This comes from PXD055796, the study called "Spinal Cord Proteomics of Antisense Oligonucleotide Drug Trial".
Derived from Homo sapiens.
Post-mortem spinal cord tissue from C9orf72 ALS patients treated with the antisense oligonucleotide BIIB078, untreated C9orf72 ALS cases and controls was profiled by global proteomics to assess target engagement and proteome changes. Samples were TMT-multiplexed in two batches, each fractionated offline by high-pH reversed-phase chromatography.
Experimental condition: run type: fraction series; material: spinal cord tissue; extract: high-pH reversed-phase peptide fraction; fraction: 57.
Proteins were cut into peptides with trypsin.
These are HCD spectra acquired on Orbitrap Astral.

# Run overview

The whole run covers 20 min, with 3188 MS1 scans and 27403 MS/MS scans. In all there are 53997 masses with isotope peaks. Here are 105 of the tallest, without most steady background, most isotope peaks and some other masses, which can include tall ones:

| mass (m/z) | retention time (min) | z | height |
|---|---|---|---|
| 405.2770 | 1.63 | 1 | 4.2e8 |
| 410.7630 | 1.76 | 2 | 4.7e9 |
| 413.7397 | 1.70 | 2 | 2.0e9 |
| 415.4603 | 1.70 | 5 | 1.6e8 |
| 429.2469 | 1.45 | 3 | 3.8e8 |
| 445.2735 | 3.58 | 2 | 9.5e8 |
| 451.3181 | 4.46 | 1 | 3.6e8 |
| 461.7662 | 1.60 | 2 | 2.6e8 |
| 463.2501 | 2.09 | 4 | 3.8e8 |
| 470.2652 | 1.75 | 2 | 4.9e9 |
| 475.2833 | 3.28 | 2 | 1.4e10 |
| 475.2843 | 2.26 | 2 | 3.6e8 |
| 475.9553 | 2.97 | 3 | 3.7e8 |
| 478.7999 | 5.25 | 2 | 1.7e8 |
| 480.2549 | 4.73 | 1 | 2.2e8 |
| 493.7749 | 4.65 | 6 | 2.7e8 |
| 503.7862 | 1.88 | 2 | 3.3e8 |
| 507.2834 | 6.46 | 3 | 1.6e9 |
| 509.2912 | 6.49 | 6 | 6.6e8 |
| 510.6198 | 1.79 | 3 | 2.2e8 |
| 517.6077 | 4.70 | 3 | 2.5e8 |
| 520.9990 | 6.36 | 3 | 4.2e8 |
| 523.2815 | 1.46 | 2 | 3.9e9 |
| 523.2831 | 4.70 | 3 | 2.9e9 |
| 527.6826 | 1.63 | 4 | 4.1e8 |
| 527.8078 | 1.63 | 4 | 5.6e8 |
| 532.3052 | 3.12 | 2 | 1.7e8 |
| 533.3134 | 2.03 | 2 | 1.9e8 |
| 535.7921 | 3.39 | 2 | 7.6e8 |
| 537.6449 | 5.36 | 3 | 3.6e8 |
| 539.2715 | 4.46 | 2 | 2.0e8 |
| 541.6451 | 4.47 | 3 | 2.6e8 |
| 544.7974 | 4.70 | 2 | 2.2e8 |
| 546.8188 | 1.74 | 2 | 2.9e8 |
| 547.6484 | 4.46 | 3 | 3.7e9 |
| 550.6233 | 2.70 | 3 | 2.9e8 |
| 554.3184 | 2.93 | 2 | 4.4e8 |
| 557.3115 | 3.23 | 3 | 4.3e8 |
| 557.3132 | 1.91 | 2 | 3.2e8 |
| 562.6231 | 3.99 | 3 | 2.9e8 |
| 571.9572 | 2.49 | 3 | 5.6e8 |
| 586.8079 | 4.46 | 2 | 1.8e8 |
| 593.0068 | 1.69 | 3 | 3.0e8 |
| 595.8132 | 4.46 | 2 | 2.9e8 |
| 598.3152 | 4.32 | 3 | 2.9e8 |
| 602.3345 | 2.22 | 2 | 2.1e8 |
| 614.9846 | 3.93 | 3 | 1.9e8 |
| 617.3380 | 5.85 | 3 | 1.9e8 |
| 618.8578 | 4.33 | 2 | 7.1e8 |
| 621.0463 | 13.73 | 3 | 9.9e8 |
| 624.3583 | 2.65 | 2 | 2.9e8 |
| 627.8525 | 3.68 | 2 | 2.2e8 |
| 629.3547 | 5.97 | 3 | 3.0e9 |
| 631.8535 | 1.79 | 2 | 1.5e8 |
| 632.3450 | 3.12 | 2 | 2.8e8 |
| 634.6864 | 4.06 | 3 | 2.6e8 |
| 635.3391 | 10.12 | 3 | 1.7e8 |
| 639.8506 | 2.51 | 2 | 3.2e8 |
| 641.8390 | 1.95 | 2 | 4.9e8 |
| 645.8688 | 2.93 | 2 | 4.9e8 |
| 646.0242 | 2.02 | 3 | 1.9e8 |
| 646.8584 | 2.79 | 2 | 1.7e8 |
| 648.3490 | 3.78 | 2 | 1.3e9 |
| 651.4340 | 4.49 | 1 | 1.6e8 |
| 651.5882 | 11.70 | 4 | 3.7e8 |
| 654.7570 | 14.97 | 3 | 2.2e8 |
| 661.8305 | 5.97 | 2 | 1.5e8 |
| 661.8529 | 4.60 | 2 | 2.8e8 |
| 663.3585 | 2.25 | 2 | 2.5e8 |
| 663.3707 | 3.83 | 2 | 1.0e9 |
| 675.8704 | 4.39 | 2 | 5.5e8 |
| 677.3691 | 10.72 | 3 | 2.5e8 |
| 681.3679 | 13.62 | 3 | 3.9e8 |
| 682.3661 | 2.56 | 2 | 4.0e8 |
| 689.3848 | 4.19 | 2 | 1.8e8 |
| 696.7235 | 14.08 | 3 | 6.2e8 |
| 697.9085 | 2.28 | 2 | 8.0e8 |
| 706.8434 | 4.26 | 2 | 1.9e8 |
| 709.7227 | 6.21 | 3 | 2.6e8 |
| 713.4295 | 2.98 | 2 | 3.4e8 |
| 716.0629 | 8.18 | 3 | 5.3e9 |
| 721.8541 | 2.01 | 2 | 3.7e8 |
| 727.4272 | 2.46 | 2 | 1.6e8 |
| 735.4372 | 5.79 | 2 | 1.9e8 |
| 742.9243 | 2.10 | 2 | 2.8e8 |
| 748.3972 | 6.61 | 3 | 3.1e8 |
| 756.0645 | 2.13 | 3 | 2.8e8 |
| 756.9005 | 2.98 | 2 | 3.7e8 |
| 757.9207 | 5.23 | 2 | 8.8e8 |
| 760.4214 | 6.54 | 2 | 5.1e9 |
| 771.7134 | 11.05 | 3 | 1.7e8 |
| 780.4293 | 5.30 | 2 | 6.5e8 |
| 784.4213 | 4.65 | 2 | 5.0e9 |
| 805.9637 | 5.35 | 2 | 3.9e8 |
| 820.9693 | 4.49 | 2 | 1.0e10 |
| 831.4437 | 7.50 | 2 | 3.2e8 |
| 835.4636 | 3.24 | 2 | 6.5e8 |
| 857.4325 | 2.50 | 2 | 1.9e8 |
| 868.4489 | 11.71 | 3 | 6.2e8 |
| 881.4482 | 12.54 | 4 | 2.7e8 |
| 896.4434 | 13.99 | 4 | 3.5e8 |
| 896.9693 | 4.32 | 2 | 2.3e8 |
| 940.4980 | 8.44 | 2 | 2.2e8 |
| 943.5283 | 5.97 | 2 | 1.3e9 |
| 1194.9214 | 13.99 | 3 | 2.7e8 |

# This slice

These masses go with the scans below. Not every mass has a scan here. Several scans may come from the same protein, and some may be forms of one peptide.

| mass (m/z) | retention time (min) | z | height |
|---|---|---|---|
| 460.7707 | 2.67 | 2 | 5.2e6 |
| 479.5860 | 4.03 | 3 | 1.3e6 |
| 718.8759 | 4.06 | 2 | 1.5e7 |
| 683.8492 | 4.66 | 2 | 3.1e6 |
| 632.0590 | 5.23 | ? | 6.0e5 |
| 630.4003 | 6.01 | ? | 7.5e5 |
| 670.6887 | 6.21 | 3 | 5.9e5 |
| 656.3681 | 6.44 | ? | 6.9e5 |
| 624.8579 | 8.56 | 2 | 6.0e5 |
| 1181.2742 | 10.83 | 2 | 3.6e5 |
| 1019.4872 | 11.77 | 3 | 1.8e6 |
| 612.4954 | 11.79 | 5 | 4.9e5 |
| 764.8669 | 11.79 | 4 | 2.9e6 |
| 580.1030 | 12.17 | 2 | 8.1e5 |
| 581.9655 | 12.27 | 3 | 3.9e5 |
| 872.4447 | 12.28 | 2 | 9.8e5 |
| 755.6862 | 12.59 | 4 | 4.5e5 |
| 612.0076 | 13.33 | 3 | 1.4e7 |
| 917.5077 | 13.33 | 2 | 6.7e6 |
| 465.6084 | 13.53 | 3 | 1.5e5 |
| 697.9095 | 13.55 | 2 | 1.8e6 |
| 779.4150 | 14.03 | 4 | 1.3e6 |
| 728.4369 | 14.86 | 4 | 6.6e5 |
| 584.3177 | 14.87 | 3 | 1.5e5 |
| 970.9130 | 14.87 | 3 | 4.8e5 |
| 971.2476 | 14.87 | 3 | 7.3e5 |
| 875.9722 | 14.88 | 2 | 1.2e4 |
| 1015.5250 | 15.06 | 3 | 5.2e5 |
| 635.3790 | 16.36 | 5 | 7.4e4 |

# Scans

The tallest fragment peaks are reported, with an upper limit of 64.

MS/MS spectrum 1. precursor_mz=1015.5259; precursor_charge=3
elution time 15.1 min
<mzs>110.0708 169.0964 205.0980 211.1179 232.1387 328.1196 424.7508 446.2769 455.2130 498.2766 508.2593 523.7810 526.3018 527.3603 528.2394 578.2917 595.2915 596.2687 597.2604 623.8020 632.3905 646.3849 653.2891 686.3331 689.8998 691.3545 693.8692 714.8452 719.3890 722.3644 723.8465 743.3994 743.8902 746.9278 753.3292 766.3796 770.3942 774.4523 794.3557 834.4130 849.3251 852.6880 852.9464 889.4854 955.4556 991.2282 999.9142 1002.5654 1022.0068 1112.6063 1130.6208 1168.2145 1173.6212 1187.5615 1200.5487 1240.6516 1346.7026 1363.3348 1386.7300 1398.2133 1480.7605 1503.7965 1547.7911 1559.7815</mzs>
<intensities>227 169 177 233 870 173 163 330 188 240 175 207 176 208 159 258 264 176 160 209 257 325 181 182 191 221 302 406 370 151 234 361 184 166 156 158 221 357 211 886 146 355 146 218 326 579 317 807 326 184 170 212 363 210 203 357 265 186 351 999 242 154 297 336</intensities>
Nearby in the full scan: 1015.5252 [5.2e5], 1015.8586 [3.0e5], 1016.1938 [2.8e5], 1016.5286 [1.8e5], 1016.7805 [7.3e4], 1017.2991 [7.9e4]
Candidate: [TMTpro]-DGLEDPLEDTGLVQQQLDQLSTIGR, 90%
Protein: Exportin-7 (XPO7, Q9UIA9)
Ions assigned: 232.1387 y2, 446.2769 y4, 646.3849 y6, 774.4523 y7, 889.4854 y8, 1002.5654 y9, 1130.6208 y10, 1386.7300 y12, 693.8692 y12 2+, 743.3994 y13 2+, 719.3890 b4, 834.4130 b5, 1559.7815 b12, 1112.6063 y10-H2O, 1240.6516 y11-H2O, 455.2130 int. LEDP

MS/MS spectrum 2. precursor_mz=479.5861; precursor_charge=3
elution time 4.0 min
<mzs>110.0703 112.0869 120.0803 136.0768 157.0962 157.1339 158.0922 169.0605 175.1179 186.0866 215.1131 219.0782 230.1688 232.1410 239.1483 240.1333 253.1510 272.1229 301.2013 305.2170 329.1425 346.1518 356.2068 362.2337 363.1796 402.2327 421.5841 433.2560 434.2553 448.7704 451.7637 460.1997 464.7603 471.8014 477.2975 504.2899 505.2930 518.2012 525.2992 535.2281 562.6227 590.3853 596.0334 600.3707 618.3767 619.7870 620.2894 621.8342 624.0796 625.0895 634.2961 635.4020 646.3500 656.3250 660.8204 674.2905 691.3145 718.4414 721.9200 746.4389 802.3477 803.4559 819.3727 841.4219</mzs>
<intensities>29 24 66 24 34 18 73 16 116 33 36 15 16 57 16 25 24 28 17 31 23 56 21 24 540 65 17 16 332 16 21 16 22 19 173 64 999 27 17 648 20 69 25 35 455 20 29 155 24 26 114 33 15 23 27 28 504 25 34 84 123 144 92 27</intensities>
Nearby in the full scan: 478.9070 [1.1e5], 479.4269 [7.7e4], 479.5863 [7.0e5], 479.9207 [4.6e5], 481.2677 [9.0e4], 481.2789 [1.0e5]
Candidate: [TMTpro]-EALQGVGDMGR, 99%
Protein: Serum amyloid A-4 protein (SAA4, P35542)
Ions assigned: 175.1179 y1, 232.1410 y2, 363.1796 y3, 535.2281 y5, 634.2961 y6, 691.3145 y7, 819.3727 y8, 434.2553 b1, 505.2930 b2, 618.3767 b3, 746.4389 b4, 803.4559 b5, 158.0922 y1-NH3, 215.1131 y2-NH3, 346.1518 y3-NH3, 460.1997 y4-H2O, 518.2012 y5-NH3, 674.2905 y7-NH3, 802.3477 y8-NH3, 600.3707 b3-H2O, 477.2975 a2, 590.3853 a3, 718.4414 a4, 157.0962 int. GV, 186.0866 int. QG, 272.1229 int. VGD, 329.1425 int. GVGD, 112.0869 immonium R-NH3

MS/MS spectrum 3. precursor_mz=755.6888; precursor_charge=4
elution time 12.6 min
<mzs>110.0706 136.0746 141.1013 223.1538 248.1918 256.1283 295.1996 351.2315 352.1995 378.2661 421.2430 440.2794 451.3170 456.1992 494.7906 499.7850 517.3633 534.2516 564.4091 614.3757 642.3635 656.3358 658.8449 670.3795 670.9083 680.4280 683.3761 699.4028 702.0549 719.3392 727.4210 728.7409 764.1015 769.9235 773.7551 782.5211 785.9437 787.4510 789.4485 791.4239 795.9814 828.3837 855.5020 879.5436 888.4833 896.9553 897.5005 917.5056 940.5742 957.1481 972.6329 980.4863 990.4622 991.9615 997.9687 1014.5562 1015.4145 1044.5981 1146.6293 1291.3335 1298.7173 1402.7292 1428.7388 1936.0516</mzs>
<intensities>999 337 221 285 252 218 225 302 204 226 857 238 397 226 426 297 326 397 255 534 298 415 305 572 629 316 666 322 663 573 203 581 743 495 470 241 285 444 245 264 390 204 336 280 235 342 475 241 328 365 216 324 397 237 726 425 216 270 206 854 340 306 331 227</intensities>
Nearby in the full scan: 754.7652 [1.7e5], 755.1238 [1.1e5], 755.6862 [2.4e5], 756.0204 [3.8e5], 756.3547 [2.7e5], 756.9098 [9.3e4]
Candidate: [TMTpro]-TLHTTASNWLHLIPQTLSHLK[TMTpro], 90%
Protein: Cytoplasmic dynein 1 heavy chain 1 (DYNC1H1, Q14204)
Ions assigned: 451.3170 y1, 564.4091 y2, 351.2315 y3 2+, 614.3757 y8 2+, 670.9083 y9 2+, 795.9814 y11 2+, 658.8449 b9 2+, 773.7551 b18 3+, 1298.7173 y20-H2O 2+, 499.7850 b7-H2O 2+, 888.4833 b13-NH3 2+, 378.2661 a1, 110.0706 immonium H

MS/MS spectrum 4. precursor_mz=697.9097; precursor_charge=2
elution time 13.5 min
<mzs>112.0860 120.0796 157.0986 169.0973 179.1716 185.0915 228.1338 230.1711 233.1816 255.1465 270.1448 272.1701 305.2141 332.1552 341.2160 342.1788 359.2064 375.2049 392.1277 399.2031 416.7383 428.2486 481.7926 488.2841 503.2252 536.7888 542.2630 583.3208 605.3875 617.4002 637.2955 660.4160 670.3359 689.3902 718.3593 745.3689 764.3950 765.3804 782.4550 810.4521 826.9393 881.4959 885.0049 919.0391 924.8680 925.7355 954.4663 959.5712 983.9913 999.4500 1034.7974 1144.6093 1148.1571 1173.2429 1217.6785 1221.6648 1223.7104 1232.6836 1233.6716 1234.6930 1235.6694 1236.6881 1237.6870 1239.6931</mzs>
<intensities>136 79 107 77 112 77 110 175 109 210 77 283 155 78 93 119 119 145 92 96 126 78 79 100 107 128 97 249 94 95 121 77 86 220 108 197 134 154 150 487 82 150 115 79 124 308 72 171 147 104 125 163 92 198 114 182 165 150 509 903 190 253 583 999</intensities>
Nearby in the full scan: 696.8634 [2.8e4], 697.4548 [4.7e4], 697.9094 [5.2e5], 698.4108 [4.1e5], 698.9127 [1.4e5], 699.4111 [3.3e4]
Candidate: [TMTpro]-MFLNLLSPR, 99%
Protein: GTP-binding protein 1 (GTPBP1, O00178)
Ions assigned: 272.1701 y2, 359.2064 y3, 959.5712 y8, 583.3208 b2, 810.4521 b4, 255.1465 y2-NH3, 342.1788 y3-NH3, 228.1338 y4-NH3 2+, 782.4550 a4, 689.3902 p-NH3 2+, 112.0860 immonium R-NH3, 120.0796 immonium F, 305.2141 cleaved tag

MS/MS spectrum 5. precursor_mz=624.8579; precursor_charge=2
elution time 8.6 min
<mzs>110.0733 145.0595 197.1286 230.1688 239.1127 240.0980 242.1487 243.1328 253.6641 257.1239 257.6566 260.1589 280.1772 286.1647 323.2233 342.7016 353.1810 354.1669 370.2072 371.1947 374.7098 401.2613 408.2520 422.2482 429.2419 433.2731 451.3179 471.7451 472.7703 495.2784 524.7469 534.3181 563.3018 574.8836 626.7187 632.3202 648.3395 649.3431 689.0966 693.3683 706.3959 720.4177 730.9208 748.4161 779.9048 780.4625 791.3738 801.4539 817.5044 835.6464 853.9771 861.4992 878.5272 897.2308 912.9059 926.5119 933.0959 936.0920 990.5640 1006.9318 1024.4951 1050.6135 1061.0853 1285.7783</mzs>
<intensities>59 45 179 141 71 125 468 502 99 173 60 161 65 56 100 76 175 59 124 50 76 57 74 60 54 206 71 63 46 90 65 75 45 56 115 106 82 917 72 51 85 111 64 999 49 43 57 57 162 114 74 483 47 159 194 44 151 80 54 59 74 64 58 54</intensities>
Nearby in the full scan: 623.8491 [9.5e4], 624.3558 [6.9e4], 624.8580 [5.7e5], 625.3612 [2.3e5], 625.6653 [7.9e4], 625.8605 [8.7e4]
Candidate: [TMTpro]-QTDVLQQL, 99%
Protein: Cytoplasmic dynein 1 heavy chain 1 (DYNC1H1, Q14204)
Ions assigned: 260.1589 y2, 433.2731 b1, 534.3181 b2, 649.3431 b3, 748.4161 b4, 861.4992 b5, 242.1487 y2-H2O, 243.1328 y2-NH3, 370.2072 y3-H2O, 371.1947 y3-NH3, 632.3202 b3-NH3, 720.4177 a4, 257.1239 int. QQ

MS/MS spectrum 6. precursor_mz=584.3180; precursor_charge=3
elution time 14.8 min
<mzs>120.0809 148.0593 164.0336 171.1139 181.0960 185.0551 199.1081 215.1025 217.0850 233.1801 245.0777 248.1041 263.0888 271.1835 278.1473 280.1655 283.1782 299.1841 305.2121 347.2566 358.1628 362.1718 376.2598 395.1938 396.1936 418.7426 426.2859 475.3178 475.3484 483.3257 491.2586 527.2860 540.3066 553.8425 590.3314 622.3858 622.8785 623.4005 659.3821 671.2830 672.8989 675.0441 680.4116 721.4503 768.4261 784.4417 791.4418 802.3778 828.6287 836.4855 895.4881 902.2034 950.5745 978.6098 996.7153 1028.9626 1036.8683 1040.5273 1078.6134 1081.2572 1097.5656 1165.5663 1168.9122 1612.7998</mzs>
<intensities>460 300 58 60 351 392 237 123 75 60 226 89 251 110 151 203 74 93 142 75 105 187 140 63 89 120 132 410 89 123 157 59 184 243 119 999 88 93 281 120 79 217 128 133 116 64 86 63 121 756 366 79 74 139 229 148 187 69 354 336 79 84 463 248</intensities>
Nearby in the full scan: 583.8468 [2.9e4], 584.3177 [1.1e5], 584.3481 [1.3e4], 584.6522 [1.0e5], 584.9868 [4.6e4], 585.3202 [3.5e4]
Candidate: [TMTpro]-AVFVDLEPTVIDE, 99%
Protein: Tubulin alpha-1A chain (TUBA1A, Q71U36) (or a close relative)
Ions assigned: 148.0593 y1, 263.0888 y2, 802.3778 y7, 475.3178 b2, 622.3858 b3, 721.4503 b4, 836.4855 b5, 1078.6134 b7, 245.0777 y2-H2O, 358.1628 y3-H2O, 362.1718 int. FVD, 120.0809 immonium F, 305.2121 cleaved tag

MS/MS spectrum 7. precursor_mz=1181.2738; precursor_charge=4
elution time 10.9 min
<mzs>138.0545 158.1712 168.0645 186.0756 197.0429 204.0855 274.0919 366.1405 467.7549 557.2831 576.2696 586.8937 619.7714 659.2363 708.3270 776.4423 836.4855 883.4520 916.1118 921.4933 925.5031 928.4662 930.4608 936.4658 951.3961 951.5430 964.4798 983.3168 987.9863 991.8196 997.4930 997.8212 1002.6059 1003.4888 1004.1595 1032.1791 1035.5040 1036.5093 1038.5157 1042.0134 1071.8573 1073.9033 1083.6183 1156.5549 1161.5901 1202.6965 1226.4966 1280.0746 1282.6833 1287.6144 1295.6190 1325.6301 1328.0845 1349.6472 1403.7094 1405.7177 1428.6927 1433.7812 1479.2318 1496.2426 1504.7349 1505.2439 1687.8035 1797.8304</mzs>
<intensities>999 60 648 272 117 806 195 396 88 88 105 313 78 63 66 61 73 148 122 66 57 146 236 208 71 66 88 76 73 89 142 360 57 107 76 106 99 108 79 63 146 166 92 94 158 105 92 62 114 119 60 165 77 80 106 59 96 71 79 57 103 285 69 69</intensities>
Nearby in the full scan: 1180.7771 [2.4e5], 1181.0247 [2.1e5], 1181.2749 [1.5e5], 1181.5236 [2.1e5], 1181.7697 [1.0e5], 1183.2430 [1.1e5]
Candidate: no reliable match

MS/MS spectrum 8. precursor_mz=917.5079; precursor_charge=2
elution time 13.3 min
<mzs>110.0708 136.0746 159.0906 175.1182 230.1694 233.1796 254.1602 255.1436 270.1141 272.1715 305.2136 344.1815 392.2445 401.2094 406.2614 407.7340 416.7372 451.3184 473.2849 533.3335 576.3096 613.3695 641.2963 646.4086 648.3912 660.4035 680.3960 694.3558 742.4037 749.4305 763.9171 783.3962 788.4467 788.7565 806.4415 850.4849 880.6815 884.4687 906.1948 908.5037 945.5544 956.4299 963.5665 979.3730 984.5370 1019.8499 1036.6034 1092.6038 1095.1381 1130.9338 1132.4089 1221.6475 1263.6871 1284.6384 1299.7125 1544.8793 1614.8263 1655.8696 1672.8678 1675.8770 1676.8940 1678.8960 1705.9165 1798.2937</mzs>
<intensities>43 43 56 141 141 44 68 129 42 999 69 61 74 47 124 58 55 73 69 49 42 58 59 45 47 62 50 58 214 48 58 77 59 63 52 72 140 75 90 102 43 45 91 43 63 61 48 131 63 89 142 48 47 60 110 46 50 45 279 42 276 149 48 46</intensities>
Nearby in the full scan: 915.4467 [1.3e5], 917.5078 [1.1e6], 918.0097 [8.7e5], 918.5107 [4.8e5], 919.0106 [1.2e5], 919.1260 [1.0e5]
Candidate: [TMTpro]-TELTTLEEVLEPR, 99%
Protein: Protein tweety homolog 1 (TTYH1, Q9H313)
Ions assigned: 175.1182 y1, 272.1715 y2, 401.2094 y3, 613.3695 y5, 742.4037 y6, 984.5370 y8, 1299.7125 y11, 406.2614 b1, 648.3912 b3, 749.4305 b4, 850.4849 b5, 963.5665 b6, 1092.6038 b7, 1221.6475 b8, 254.1602 y2-H2O, 255.1436 y2-NH3, 945.5544 b6-H2O, 908.5037 p-H2O 2+, 344.1815 int. ELT, 305.2136 cleaved tag

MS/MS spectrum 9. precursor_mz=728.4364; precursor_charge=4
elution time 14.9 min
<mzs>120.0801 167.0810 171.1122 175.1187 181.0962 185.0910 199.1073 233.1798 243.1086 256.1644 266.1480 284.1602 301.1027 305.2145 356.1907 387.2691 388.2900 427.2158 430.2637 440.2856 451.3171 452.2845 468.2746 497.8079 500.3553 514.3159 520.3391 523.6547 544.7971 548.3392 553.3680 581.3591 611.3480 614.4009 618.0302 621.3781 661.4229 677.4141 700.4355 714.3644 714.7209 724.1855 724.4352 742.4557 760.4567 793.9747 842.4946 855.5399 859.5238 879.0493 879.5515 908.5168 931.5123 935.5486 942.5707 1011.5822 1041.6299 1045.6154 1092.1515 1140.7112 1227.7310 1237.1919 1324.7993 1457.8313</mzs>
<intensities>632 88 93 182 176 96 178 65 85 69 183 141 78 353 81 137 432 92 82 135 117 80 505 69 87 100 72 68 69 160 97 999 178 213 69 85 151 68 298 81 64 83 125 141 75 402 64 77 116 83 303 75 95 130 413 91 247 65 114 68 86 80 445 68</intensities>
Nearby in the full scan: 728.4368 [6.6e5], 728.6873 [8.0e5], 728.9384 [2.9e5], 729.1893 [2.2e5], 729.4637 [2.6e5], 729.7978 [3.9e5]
Candidate: [TMTpro]-YIFPTLDK[TMTpro]PSVVSLQNLIVR, 99%
Protein: Rho guanine nucleotide exchange factor 2 (ARHGEF2, Q92974)
Ions assigned: 175.1187 y1, 387.2691 y3, 500.3553 y4, 614.4009 y5, 742.4557 y6, 855.5399 y7, 942.5707 y8, 1041.6299 y9, 1140.7112 y10, 1227.7310 y11, 1324.7993 y12, 879.0493 y13 2+, 1092.1515 y17 2+, 468.2746 b1, 581.3591 b2, 793.9747 b8 2+, 842.4946 b9 2+, 935.5486 b11 2+, 908.5168 b5-H2O, 440.2856 a1, 553.3680 a2, 700.4355 a3, 724.1855 p-NH3 4+, 167.0810 int. PS-H2O, 171.1122 int. PT-CO, 181.0962 int. PT-H2O, 185.0910 int. PS, 199.1073 int. PT, 243.1086 int. QN, 266.1480 int. PSV-H2O, 284.1602 int. PSV, 356.1907 int. LQN, 427.2158 int. PTLD, 661.4229 int. LDK[TMTpro], 859.5238 int. PTLDK[TMTpro], 120.0801 immonium F, 305.2145 cleaved tag, 724.4352 p-NH3 4+ 13C

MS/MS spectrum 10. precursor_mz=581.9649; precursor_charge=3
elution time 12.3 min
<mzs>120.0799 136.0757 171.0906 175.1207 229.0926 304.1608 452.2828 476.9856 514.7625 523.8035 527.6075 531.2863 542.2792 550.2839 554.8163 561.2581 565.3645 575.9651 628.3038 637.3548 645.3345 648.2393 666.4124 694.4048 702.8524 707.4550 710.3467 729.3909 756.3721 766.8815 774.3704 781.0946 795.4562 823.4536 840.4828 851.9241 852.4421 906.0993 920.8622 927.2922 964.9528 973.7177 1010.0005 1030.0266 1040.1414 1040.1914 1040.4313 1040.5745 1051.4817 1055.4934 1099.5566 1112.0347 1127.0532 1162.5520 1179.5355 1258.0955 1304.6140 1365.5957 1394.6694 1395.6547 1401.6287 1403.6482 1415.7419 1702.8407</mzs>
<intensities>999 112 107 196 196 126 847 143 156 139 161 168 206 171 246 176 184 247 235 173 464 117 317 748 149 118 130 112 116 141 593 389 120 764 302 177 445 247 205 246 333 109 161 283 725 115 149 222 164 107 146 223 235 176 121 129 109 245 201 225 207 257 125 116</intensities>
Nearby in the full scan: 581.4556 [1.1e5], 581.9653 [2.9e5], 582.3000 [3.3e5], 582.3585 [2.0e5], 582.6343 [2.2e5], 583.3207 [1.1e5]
Candidate: [TMTpro]-FLEEFENNLER, 99%
Protein: Rap guanine nucleotide exchange factor 2 (RAPGEF2, Q9Y4G8)
Ions assigned: 175.1207 y1, 304.1608 y2, 531.2863 y4, 645.3345 y5, 774.3704 y6, 1179.5355 y9, 452.2828 b1, 565.3645 b2, 694.4048 b3, 823.4536 b4, 1099.5566 b6, 628.3038 y5-NH3, 756.3721 y6-H2O, 666.4124 a3, 795.4562 a4, 575.9651 p-H2O 3+, 120.0799 immonium F

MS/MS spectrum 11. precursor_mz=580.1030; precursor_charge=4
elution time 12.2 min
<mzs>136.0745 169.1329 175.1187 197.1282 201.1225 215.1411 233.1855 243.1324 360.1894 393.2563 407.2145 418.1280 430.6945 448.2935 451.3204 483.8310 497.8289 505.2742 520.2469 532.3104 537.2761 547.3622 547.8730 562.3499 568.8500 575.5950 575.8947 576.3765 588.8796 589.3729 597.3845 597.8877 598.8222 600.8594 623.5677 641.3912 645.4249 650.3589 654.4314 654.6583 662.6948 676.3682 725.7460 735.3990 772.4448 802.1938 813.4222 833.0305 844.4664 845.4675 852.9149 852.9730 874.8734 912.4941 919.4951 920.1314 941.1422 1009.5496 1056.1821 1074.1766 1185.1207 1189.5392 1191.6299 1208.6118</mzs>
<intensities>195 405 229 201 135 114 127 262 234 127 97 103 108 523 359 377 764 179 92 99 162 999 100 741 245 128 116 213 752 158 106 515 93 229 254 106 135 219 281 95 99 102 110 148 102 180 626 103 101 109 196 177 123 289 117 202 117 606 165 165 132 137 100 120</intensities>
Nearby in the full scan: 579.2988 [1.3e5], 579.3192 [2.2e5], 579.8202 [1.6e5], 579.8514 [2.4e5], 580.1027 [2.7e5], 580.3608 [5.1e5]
Candidate: [TMTpro]-K[TMTpro]ASVVTLPVYLNFTR isolated at M+1, 99%
Protein: Cytoplasmic dynein 1 heavy chain 1 (DYNC1H1, Q14204)
Ions assigned: 175.1187 y1, 537.2761 y4, 650.3589 y5, 813.4222 y6, 407.2145 y6 2+, 912.4941 y7, 1009.5496 y8, 505.2742 y8 2+, 448.2935 b3 2+, 497.8289 b4 2+, 547.3622 b5 2+, 597.8877 b6 2+, 654.4314 b7 2+, 520.2469 y4-NH3, 588.8796 b6-H2O 2+, 589.3729 b6-NH3 2+, 645.4249 b7-H2O 2+, 575.5950 p-NH3 4+, 169.1329 int. PV-CO, 197.1282 int. PV, 201.1225 int. VT, 360.1894 int. PVY, 136.0745 immonium Y

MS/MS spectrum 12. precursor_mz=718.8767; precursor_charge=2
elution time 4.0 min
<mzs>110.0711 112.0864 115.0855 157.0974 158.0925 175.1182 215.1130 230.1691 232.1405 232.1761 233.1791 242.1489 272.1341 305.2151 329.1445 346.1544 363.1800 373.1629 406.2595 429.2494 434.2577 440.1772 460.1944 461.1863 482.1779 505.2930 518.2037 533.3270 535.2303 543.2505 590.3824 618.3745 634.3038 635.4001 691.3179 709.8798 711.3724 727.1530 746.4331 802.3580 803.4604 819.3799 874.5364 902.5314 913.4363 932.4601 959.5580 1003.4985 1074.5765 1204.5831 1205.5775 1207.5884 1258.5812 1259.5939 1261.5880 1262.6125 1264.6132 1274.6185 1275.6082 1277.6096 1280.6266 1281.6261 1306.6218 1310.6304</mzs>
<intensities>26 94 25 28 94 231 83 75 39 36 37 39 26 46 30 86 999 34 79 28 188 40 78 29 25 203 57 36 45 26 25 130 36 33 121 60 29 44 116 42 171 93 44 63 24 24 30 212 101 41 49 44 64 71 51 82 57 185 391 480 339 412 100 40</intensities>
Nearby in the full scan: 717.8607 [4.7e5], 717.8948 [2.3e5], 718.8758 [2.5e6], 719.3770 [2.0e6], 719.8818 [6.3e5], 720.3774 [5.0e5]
The same neutral mass as scan 2, at another charge and at about the same time. Shared peaks include scan 2's b5, y1, y2, y3, y5, y6, y7 and y8.
Candidate: [TMTpro]-EALQGVGDMGR, 99%
Protein: Serum amyloid A-4 protein (SAA4, P35542)
Ions assigned: 175.1182 y1, 232.1405 y2, 363.1800 y3, 535.2303 y5, 634.3038 y6, 691.3179 y7, 819.3799 y8, 932.4601 y9, 1003.4985 y10, 434.2577 b1, 505.2930 b2, 618.3745 b3, 746.4331 b4, 803.4604 b5, 902.5314 b6, 959.5580 b7, 1074.5765 b8, 158.0925 y1-NH3, 215.1130 y2-NH3, 346.1544 y3-NH3, 460.1944 y4-H2O, 461.1863 y4-NH3, 518.2037 y5-NH3, 802.3580 y8-NH3, 406.2595 a1, 590.3824 a3, 874.5364 a6, 709.8798 p-H2O 2+, 157.0974 int. GV, 242.1489 int. LQ, 329.1445 int. GVGD, 112.0864 immonium R-NH3, 305.2151 cleaved tag

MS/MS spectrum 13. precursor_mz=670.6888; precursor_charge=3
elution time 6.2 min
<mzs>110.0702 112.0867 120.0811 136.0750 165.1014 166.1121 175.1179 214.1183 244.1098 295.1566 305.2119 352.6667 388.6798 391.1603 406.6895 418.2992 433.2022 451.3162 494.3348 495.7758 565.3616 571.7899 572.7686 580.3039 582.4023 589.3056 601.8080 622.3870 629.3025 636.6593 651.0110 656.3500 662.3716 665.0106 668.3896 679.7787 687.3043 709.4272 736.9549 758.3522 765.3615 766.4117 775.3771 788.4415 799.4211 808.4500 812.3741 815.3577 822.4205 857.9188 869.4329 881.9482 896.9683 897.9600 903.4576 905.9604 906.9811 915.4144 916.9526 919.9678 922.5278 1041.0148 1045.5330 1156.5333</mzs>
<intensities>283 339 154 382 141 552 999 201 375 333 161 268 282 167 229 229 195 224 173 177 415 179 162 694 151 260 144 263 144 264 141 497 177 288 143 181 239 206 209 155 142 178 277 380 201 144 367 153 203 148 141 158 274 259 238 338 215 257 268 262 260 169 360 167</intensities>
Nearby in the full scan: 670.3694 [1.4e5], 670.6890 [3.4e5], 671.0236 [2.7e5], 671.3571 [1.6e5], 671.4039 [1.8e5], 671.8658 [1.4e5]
Candidate: [TMTpro]-LFQ[Deamidated]DRLVEDEERR, 50% or [TMTpro]-LFQDRLVEDEERR isolated at M+1, 35%
The 1 Da shift has two readings: isotope or deamidation.
Protein: Cytoplasmic dynein 1 heavy chain 1 (DYNC1H1, Q14204)
Ions assigned for the leading candidate: 175.1179 y1, 166.1121 y2 2+, 589.3056 y4, 295.1566 y4 2+, 352.6667 y5 2+, 1045.5330 y8, 418.2992 b1, 565.3616 b2, 687.3043 y5-NH3, 815.3577 y6-H2O, 915.4144 y7-NH3, 665.0106 p-NH3 3+, 112.0867 immonium R-NH3, 120.0811 immonium F, 305.2119 cleaved tag

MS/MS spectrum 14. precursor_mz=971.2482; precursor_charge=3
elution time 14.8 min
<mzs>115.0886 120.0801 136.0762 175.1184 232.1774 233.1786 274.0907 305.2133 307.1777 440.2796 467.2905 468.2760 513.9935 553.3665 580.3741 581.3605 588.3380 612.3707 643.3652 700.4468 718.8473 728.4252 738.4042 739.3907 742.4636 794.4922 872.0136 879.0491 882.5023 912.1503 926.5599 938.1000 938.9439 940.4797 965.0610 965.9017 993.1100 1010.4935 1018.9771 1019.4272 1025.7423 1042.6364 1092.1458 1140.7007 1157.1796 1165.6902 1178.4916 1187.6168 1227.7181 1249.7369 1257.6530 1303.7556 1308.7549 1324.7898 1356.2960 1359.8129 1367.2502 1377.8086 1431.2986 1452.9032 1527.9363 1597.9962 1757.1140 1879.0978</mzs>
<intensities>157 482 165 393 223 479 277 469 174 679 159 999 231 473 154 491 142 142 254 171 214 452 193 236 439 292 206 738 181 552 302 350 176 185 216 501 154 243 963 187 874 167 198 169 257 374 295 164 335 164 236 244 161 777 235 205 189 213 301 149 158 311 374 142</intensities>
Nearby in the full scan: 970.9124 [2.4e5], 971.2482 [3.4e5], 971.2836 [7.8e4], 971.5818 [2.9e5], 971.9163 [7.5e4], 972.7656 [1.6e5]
Candidate: [TMTpro]-YIFPTLDK[TMTpro]PSVVSLQNLIVR isolated at M+1, 99%
Protein: Rho guanine nucleotide exchange factor 2 (ARHGEF2, Q92974)
Ions assigned: 175.1184 y1, 742.4636 y6, 1140.7007 y10, 1227.7181 y11, 1324.7898 y12, 1757.1140 y13, 879.0491 y13 2+, 993.1100 y15 2+, 1092.1458 y17 2+, 1165.6902 y18 2+, 468.2760 b1, 581.3605 b2, 728.4252 b3, 1157.1796 y18-NH3 2+, 926.5599 b11-H2O 2+, 1359.8129 b19-H2O 2+, 440.2796 a1, 553.3665 a2, 700.4468 a3, 120.0801 immonium F, 136.0762 immonium Y, 305.2133 cleaved tag

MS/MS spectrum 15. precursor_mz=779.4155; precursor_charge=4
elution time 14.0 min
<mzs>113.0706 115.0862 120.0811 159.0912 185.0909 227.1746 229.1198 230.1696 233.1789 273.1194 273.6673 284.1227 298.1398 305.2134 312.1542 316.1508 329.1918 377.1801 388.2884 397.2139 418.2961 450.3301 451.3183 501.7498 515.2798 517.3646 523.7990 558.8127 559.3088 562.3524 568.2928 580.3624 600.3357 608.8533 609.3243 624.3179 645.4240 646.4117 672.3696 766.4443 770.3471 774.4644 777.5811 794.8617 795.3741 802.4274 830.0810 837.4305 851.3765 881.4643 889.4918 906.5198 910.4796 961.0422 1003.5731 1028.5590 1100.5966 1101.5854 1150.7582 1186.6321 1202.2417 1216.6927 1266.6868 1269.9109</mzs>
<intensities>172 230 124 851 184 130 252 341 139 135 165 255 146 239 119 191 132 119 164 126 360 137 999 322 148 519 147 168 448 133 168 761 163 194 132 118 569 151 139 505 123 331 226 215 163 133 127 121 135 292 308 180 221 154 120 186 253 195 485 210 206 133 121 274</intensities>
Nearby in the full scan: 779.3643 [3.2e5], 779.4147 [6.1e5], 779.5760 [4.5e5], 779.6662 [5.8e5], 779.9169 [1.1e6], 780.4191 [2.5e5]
Candidate: [TMTpro]-IVQEDRAVESRTTDLLTDWEK[TMTpro] isolated at M+2, 70% or [TMTpro]-IVQ[Deamidated]EDRAVESRTTDLLTDWEK[TMTpro] isolated at M+1, 20%
The 1 Da shift has two readings: isotope or deamidation.
Protein: Cytoplasmic dynein 1 heavy chain 1 (DYNC1H1, Q14204)
Ions assigned for the leading candidate: 451.3183 y1, 580.3624 y2, 766.4443 y3, 881.4643 y4, 418.2961 b1, 517.3646 b2, 645.4240 b3, 774.4644 b4, 889.4918 b5, 558.8127 b7 2+, 562.3524 y2-H2O, 1028.5590 b6-NH3, 298.1398 int. VES-H2O, 316.1508 int. VES, 159.0912 immonium W, 305.2134 cleaved tag

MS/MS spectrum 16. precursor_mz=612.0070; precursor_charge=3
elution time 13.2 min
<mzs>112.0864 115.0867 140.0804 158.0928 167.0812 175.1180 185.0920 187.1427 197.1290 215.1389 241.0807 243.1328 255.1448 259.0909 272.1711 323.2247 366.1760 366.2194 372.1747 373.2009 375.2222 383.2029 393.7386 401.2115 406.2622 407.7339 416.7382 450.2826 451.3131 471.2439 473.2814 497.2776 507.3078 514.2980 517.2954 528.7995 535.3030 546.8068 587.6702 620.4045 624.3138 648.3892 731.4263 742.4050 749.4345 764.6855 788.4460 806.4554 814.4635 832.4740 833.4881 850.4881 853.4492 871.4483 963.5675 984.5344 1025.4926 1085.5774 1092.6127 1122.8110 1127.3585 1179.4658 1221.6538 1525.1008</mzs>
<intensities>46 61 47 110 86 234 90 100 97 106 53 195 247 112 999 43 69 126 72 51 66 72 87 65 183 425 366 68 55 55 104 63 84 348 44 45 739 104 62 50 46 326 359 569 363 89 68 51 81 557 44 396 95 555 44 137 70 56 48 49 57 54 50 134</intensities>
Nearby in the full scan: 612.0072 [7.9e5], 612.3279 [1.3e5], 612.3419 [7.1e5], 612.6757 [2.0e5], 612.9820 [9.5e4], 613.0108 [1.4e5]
The same neutral mass as scan 8, at another charge and at about the same time. The peaks in common include scan 8's b6, b7, b8, y1, y2, y3, y6 and y8.
Candidate: [TMTpro]-TELTTLEEVLEPR, 99%
Protein: Protein tweety homolog 1 (TTYH1, Q9H313)
Ions assigned: 175.1180 y1, 272.1711 y2, 401.2115 y3, 514.2980 y4, 742.4050 y6, 871.4483 y7, 984.5344 y8, 1085.5774 y9, 406.2622 b1, 535.3030 b2, 648.3892 b3, 749.4345 b4, 850.4881 b5, 963.5675 b6, 1092.6127 b7, 1221.6538 b8, 158.0928 y1-NH3, 255.1448 y2-NH3, 383.2029 y3-H2O, 497.2776 y4-NH3, 853.4492 y7-H2O, 517.2954 b2-H2O, 731.4263 b4-H2O, 832.4740 b5-H2O, 507.3078 a2, 187.1427 int. LT-CO, 197.1290 int. LT-H2O, 215.1389 int. LT, 241.0807 int. EE-H2O, 243.1328 int. EL, 259.0909 int. EE, 372.1747 int. LEE, 471.2439 int. LEEV, 112.0864 immonium R-NH3

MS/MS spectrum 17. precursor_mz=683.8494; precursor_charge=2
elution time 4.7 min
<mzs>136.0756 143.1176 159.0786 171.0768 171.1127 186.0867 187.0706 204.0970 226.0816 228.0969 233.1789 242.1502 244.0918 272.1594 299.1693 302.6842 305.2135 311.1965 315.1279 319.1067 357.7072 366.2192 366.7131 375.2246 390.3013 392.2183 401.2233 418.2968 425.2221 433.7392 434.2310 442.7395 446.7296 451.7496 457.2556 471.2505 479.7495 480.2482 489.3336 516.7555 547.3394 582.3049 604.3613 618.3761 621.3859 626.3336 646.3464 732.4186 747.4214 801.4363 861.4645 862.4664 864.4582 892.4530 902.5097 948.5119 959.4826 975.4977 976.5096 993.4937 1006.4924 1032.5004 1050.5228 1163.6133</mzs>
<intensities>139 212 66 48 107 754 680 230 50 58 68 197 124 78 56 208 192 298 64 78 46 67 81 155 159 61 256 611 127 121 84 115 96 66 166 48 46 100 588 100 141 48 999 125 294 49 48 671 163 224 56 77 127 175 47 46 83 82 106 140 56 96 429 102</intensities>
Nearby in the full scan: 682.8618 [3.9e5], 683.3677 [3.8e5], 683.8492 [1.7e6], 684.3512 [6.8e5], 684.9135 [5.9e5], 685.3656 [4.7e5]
Candidate: [TMTpro]-LADQC[Carbamidomethyl]TGLQG, 99%
Protein: Tubulin alpha-1A chain (TUBA1A, Q71U36) (or a close relative)
Ions assigned: 204.0970 y2, 418.2968 b1, 489.3336 b2, 604.3613 b3, 732.4186 b4, 892.4530 b5, 993.4937 b6, 1050.5228 b7, 186.0867 y2-H2O, 187.0706 y2-NH3, 299.1693 y3-H2O, 1032.5004 b7-H2O, 390.3013 a1, 864.4582 a5, 143.1176 int. GL-CO, 171.1127 int. GL, 242.1502 int. LQ, 244.0918 int. DQ, 272.1594 int. TGL, 315.1279 int. ADQ, 319.1067 int. C[Carbamidomethyl]TG, 305.2135 cleaved tag

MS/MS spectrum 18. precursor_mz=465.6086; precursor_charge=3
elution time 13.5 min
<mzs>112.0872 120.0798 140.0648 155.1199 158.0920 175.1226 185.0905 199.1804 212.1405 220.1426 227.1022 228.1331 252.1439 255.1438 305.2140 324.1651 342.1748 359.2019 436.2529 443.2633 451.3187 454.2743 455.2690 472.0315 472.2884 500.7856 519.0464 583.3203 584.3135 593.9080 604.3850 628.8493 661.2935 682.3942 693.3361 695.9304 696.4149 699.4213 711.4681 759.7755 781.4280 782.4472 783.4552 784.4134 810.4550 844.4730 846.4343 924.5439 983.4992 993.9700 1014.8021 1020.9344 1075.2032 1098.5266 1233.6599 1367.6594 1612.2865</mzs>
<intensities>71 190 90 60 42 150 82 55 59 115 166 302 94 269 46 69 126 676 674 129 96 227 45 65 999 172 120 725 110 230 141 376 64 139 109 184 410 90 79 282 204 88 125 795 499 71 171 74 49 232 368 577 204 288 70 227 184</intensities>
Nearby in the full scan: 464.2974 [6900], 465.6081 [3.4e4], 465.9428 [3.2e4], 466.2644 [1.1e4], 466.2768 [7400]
The same neutral mass as scan 4, at another charge and at about the same time. The peaks in common include that scan's b2, b4 and y3.
Candidate: [TMTpro]-MFLNLLSPR, 99%
Protein: GTP-binding protein 1 (GTPBP1, O00178)
Ions assigned: 359.2019 y3, 472.2884 y4, 699.4213 y6, 436.2529 b1, 583.3203 b2, 696.4149 b3, 810.4550 b4, 158.0920 y1-NH3, 255.1438 y2-NH3, 342.1748 y3-NH3, 454.2743 y4-H2O, 455.2690 y4-NH3, 228.1331 y4-NH3 2+, 682.3942 y6-NH3, 185.0905 int. SP, 112.0872 immonium R-NH3, 120.0798 immonium F, 305.2140 cleaved tag

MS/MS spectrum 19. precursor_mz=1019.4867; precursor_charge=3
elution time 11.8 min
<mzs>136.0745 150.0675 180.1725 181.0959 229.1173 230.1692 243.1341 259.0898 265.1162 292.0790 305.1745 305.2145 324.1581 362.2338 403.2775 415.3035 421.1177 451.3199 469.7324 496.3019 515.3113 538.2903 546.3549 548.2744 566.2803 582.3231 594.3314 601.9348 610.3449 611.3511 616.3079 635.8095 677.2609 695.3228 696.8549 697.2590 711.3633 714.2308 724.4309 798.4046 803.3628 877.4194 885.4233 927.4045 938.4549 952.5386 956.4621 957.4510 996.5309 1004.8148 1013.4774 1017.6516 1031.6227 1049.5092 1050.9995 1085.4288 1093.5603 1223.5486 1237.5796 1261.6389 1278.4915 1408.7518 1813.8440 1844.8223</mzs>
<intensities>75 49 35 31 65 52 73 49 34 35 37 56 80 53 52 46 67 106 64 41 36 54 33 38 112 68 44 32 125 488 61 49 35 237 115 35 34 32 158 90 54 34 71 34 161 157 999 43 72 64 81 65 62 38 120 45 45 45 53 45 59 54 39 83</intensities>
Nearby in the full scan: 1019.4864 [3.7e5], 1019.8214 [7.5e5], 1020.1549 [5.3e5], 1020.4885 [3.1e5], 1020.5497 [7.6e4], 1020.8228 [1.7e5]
Candidate: [TMTpro]-GYGESSAPPEIEEYC[Carbamidomethyl]MEVLC[Carbamidomethyl]K[TMTpro], 99%
Protein: Bifunctional epoxide hydrolase 2 (EPHX2, P34913)
Ions assigned: 451.3199 y1, 611.3511 y2, 724.4309 y3, 952.5386 y5, 1050.9995 y14 2+, 362.2338 b1, 582.3231 b3, 711.3633 b4, 798.4046 b5, 885.4233 b6, 956.4621 b7, 1813.8440 b14, 594.3314 y2-NH3, 695.3228 y8-NH3 2+, 938.4549 b7-H2O, 1013.4774 p-H2O 3+, 229.1173 int. EV, 243.1341 int. EI, 259.0898 int. EE, 292.0790 int. C[Carbamidomethyl]M, 421.1177 int. C[Carbamidomethyl]ME, 566.2803 int. PPEIE, 136.0745 immonium Y, 305.2145 cleaved tag

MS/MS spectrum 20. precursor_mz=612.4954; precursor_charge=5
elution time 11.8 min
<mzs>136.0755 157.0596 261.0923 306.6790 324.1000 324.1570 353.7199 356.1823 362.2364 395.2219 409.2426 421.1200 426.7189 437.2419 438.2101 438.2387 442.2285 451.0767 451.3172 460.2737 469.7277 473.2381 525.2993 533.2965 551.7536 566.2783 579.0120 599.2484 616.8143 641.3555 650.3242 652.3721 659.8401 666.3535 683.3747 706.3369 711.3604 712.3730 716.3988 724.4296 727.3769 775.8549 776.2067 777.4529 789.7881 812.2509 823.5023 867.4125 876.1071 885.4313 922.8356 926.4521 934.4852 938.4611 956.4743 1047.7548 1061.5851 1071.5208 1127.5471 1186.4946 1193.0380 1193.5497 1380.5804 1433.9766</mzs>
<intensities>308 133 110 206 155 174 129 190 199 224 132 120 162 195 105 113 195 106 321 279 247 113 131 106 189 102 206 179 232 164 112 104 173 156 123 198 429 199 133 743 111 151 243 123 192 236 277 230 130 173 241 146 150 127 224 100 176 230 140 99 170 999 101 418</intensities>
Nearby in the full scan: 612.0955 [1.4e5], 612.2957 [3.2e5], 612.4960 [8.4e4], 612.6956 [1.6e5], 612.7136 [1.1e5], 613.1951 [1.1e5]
Candidate: [TMTpro]-GYGESSAPPEIEEYC[Carbamidomethyl]MEVLC[Carbamidomethyl]K[TMTpro] isolated at M+2, 90%
Protein: Bifunctional epoxide hydrolase 2 (EPHX2, P34913)
Ions assigned: 451.3172 y1, 724.4296 y3, 823.5023 y4, 362.2364 b1, 525.2993 b2, 711.3604 b4, 885.4313 b6, 956.4743 b7, 533.2965 y6-H2O 2+, 867.4125 b6-H2O, 938.4611 b7-H2O, 324.1570 int. PPE, 421.1200 int. C[Carbamidomethyl]ME, 437.2419 int. PPEI, 566.2783 int. PPEIE, 136.0755 immonium Y

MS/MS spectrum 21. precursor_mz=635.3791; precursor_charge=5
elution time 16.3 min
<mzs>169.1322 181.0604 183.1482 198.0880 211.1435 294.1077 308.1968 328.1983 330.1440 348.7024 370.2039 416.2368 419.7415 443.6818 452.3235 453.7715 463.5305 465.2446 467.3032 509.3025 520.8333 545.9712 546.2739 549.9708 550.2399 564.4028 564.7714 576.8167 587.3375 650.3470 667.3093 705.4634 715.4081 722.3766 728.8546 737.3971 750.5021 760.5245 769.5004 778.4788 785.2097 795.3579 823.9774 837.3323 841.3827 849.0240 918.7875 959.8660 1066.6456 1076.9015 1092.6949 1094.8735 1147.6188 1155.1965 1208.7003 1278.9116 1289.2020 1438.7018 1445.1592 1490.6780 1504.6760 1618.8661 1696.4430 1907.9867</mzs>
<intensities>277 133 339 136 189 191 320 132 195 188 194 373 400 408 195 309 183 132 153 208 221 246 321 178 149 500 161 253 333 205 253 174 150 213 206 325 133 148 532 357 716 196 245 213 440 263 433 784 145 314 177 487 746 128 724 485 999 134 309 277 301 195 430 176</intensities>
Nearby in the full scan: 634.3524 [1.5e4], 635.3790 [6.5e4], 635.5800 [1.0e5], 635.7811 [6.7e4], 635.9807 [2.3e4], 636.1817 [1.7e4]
Candidate: [TMTpro]-YRN[Deamidated]VLNSQNLQPPIIPLFPVIK[TMTpro], 25% or [TMTpro]-YR[Deamidated]NVLNSQNLQPPIIPLFPVIK[TMTpro], 10%
The doubt is over which residue is modified.
Protein: Rap guanine nucleotide exchange factor 2 (RAPGEF2, Q9Y4G8), if the peptide is right
Ions assigned for the leading candidate: 564.4028 y2, 760.5245 y4, 769.5004 y11 2+, 370.2039 b3 2+, 419.7415 b4 2+, 576.8167 b7 2+, 722.3766 b3-NH3, 1618.8661 b11-NH3

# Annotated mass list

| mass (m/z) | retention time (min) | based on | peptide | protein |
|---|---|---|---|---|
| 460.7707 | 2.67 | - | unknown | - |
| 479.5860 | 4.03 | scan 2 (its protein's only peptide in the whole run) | [TMTpro]-EALQGVGDMGR | SAA4 (rests on one peptide) |
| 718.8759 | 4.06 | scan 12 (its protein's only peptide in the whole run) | [TMTpro]-EALQGVGDMGR | SAA4 (rests on one peptide) |
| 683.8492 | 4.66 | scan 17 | [TMTpro]-LADQC[Carbamidomethyl]TGLQG | TUBA1A (or a close relative) |
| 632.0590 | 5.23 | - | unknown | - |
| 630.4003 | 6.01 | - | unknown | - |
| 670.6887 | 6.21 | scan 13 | [TMTpro]-LFQ[Deamidated]DRLVEDEERR (uncertain) | DYNC1H1 |
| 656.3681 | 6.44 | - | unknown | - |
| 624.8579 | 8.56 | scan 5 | [TMTpro]-QTDVLQQL | DYNC1H1 |
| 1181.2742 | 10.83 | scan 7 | unknown | - |
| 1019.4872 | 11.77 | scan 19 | [TMTpro]-GYGESSAPPEIEEYC[Carbamidomethyl]MEVLC[Carbamidomethyl]K[TMTpro] | EPHX2 |
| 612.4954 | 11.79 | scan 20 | [TMTpro]-GYGESSAPPEIEEYC[Carbamidomethyl]MEVLC[Carbamidomethyl]K[TMTpro] isolated at M+2 | EPHX2 |
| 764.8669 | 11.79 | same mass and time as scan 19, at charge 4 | [TMTpro]-GYGESSAPPEIEEYC[Carbamidomethyl]MEVLC[Carbamidomethyl]K[TMTpro] | EPHX2 |
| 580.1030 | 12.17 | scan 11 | [TMTpro]-K[TMTpro]ASVVTLPVYLNFTR isolated at M+1 | DYNC1H1 |
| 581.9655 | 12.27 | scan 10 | [TMTpro]-FLEEFENNLER | RAPGEF2 |
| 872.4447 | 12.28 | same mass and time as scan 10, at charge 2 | [TMTpro]-FLEEFENNLER | RAPGEF2 |
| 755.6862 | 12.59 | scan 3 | [TMTpro]-TLHTTASNWLHLIPQTLSHLK[TMTpro] | DYNC1H1 |
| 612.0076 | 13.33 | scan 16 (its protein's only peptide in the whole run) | [TMTpro]-TELTTLEEVLEPR | TTYH1 (rests on one peptide) |
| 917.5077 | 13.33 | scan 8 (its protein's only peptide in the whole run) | [TMTpro]-TELTTLEEVLEPR | TTYH1 (rests on one peptide) |
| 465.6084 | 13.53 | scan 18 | [TMTpro]-MFLNLLSPR | GTPBP1 |
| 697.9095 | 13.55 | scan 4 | [TMTpro]-MFLNLLSPR | GTPBP1 |
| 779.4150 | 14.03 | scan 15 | [TMTpro]-IVQEDRAVESRTTDLLTDWEK[TMTpro] isolated at M+2 (uncertain) | DYNC1H1 |
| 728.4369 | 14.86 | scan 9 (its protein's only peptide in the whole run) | [TMTpro]-YIFPTLDK[TMTpro]PSVVSLQNLIVR | ARHGEF2 (rests on one peptide) |
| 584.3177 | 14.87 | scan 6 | [TMTpro]-AVFVDLEPTVIDE | TUBA1A (or a close relative) |
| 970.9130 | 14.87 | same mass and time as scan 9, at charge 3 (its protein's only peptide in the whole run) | [TMTpro]-YIFPTLDK[TMTpro]PSVVSLQNLIVR | ARHGEF2 (rests on one peptide) |
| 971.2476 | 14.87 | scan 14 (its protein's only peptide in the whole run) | [TMTpro]-YIFPTLDK[TMTpro]PSVVSLQNLIVR isolated at M+1 | ARHGEF2 (rests on one peptide) |
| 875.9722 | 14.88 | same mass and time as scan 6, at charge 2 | [TMTpro]-AVFVDLEPTVIDE | TUBA1A (or a close relative) |
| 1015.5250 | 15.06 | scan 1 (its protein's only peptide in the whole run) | [TMTpro]-DGLEDPLEDTGLVQQQLDQLSTIGR | XPO7 (rests on one peptide) |
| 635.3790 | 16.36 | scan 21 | [TMTpro]-YRN[Deamidated]VLNSQNLQPPIIPLFPVIK[TMTpro] (only a guess) | RAPGEF2, if the peptide is right |

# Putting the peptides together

- Scans 3, 5, 11, 13 and 15: 5 peptides of Cytoplasmic dynein 1 heavy chain 1 (DYNC1H1, Q14204). These scans cover residues 1243-1263, 1850-1857, 2832-2844, 4379-4399 and 4601-4615 of its 4646 residues.
- Scans 6 and 17: 2 peptides of Tubulin alpha-1A chain (TUBA1A, Q71U36). These scans cover residues 65-77 and 125-134 of its 451 residues. Each could also come from a close relative.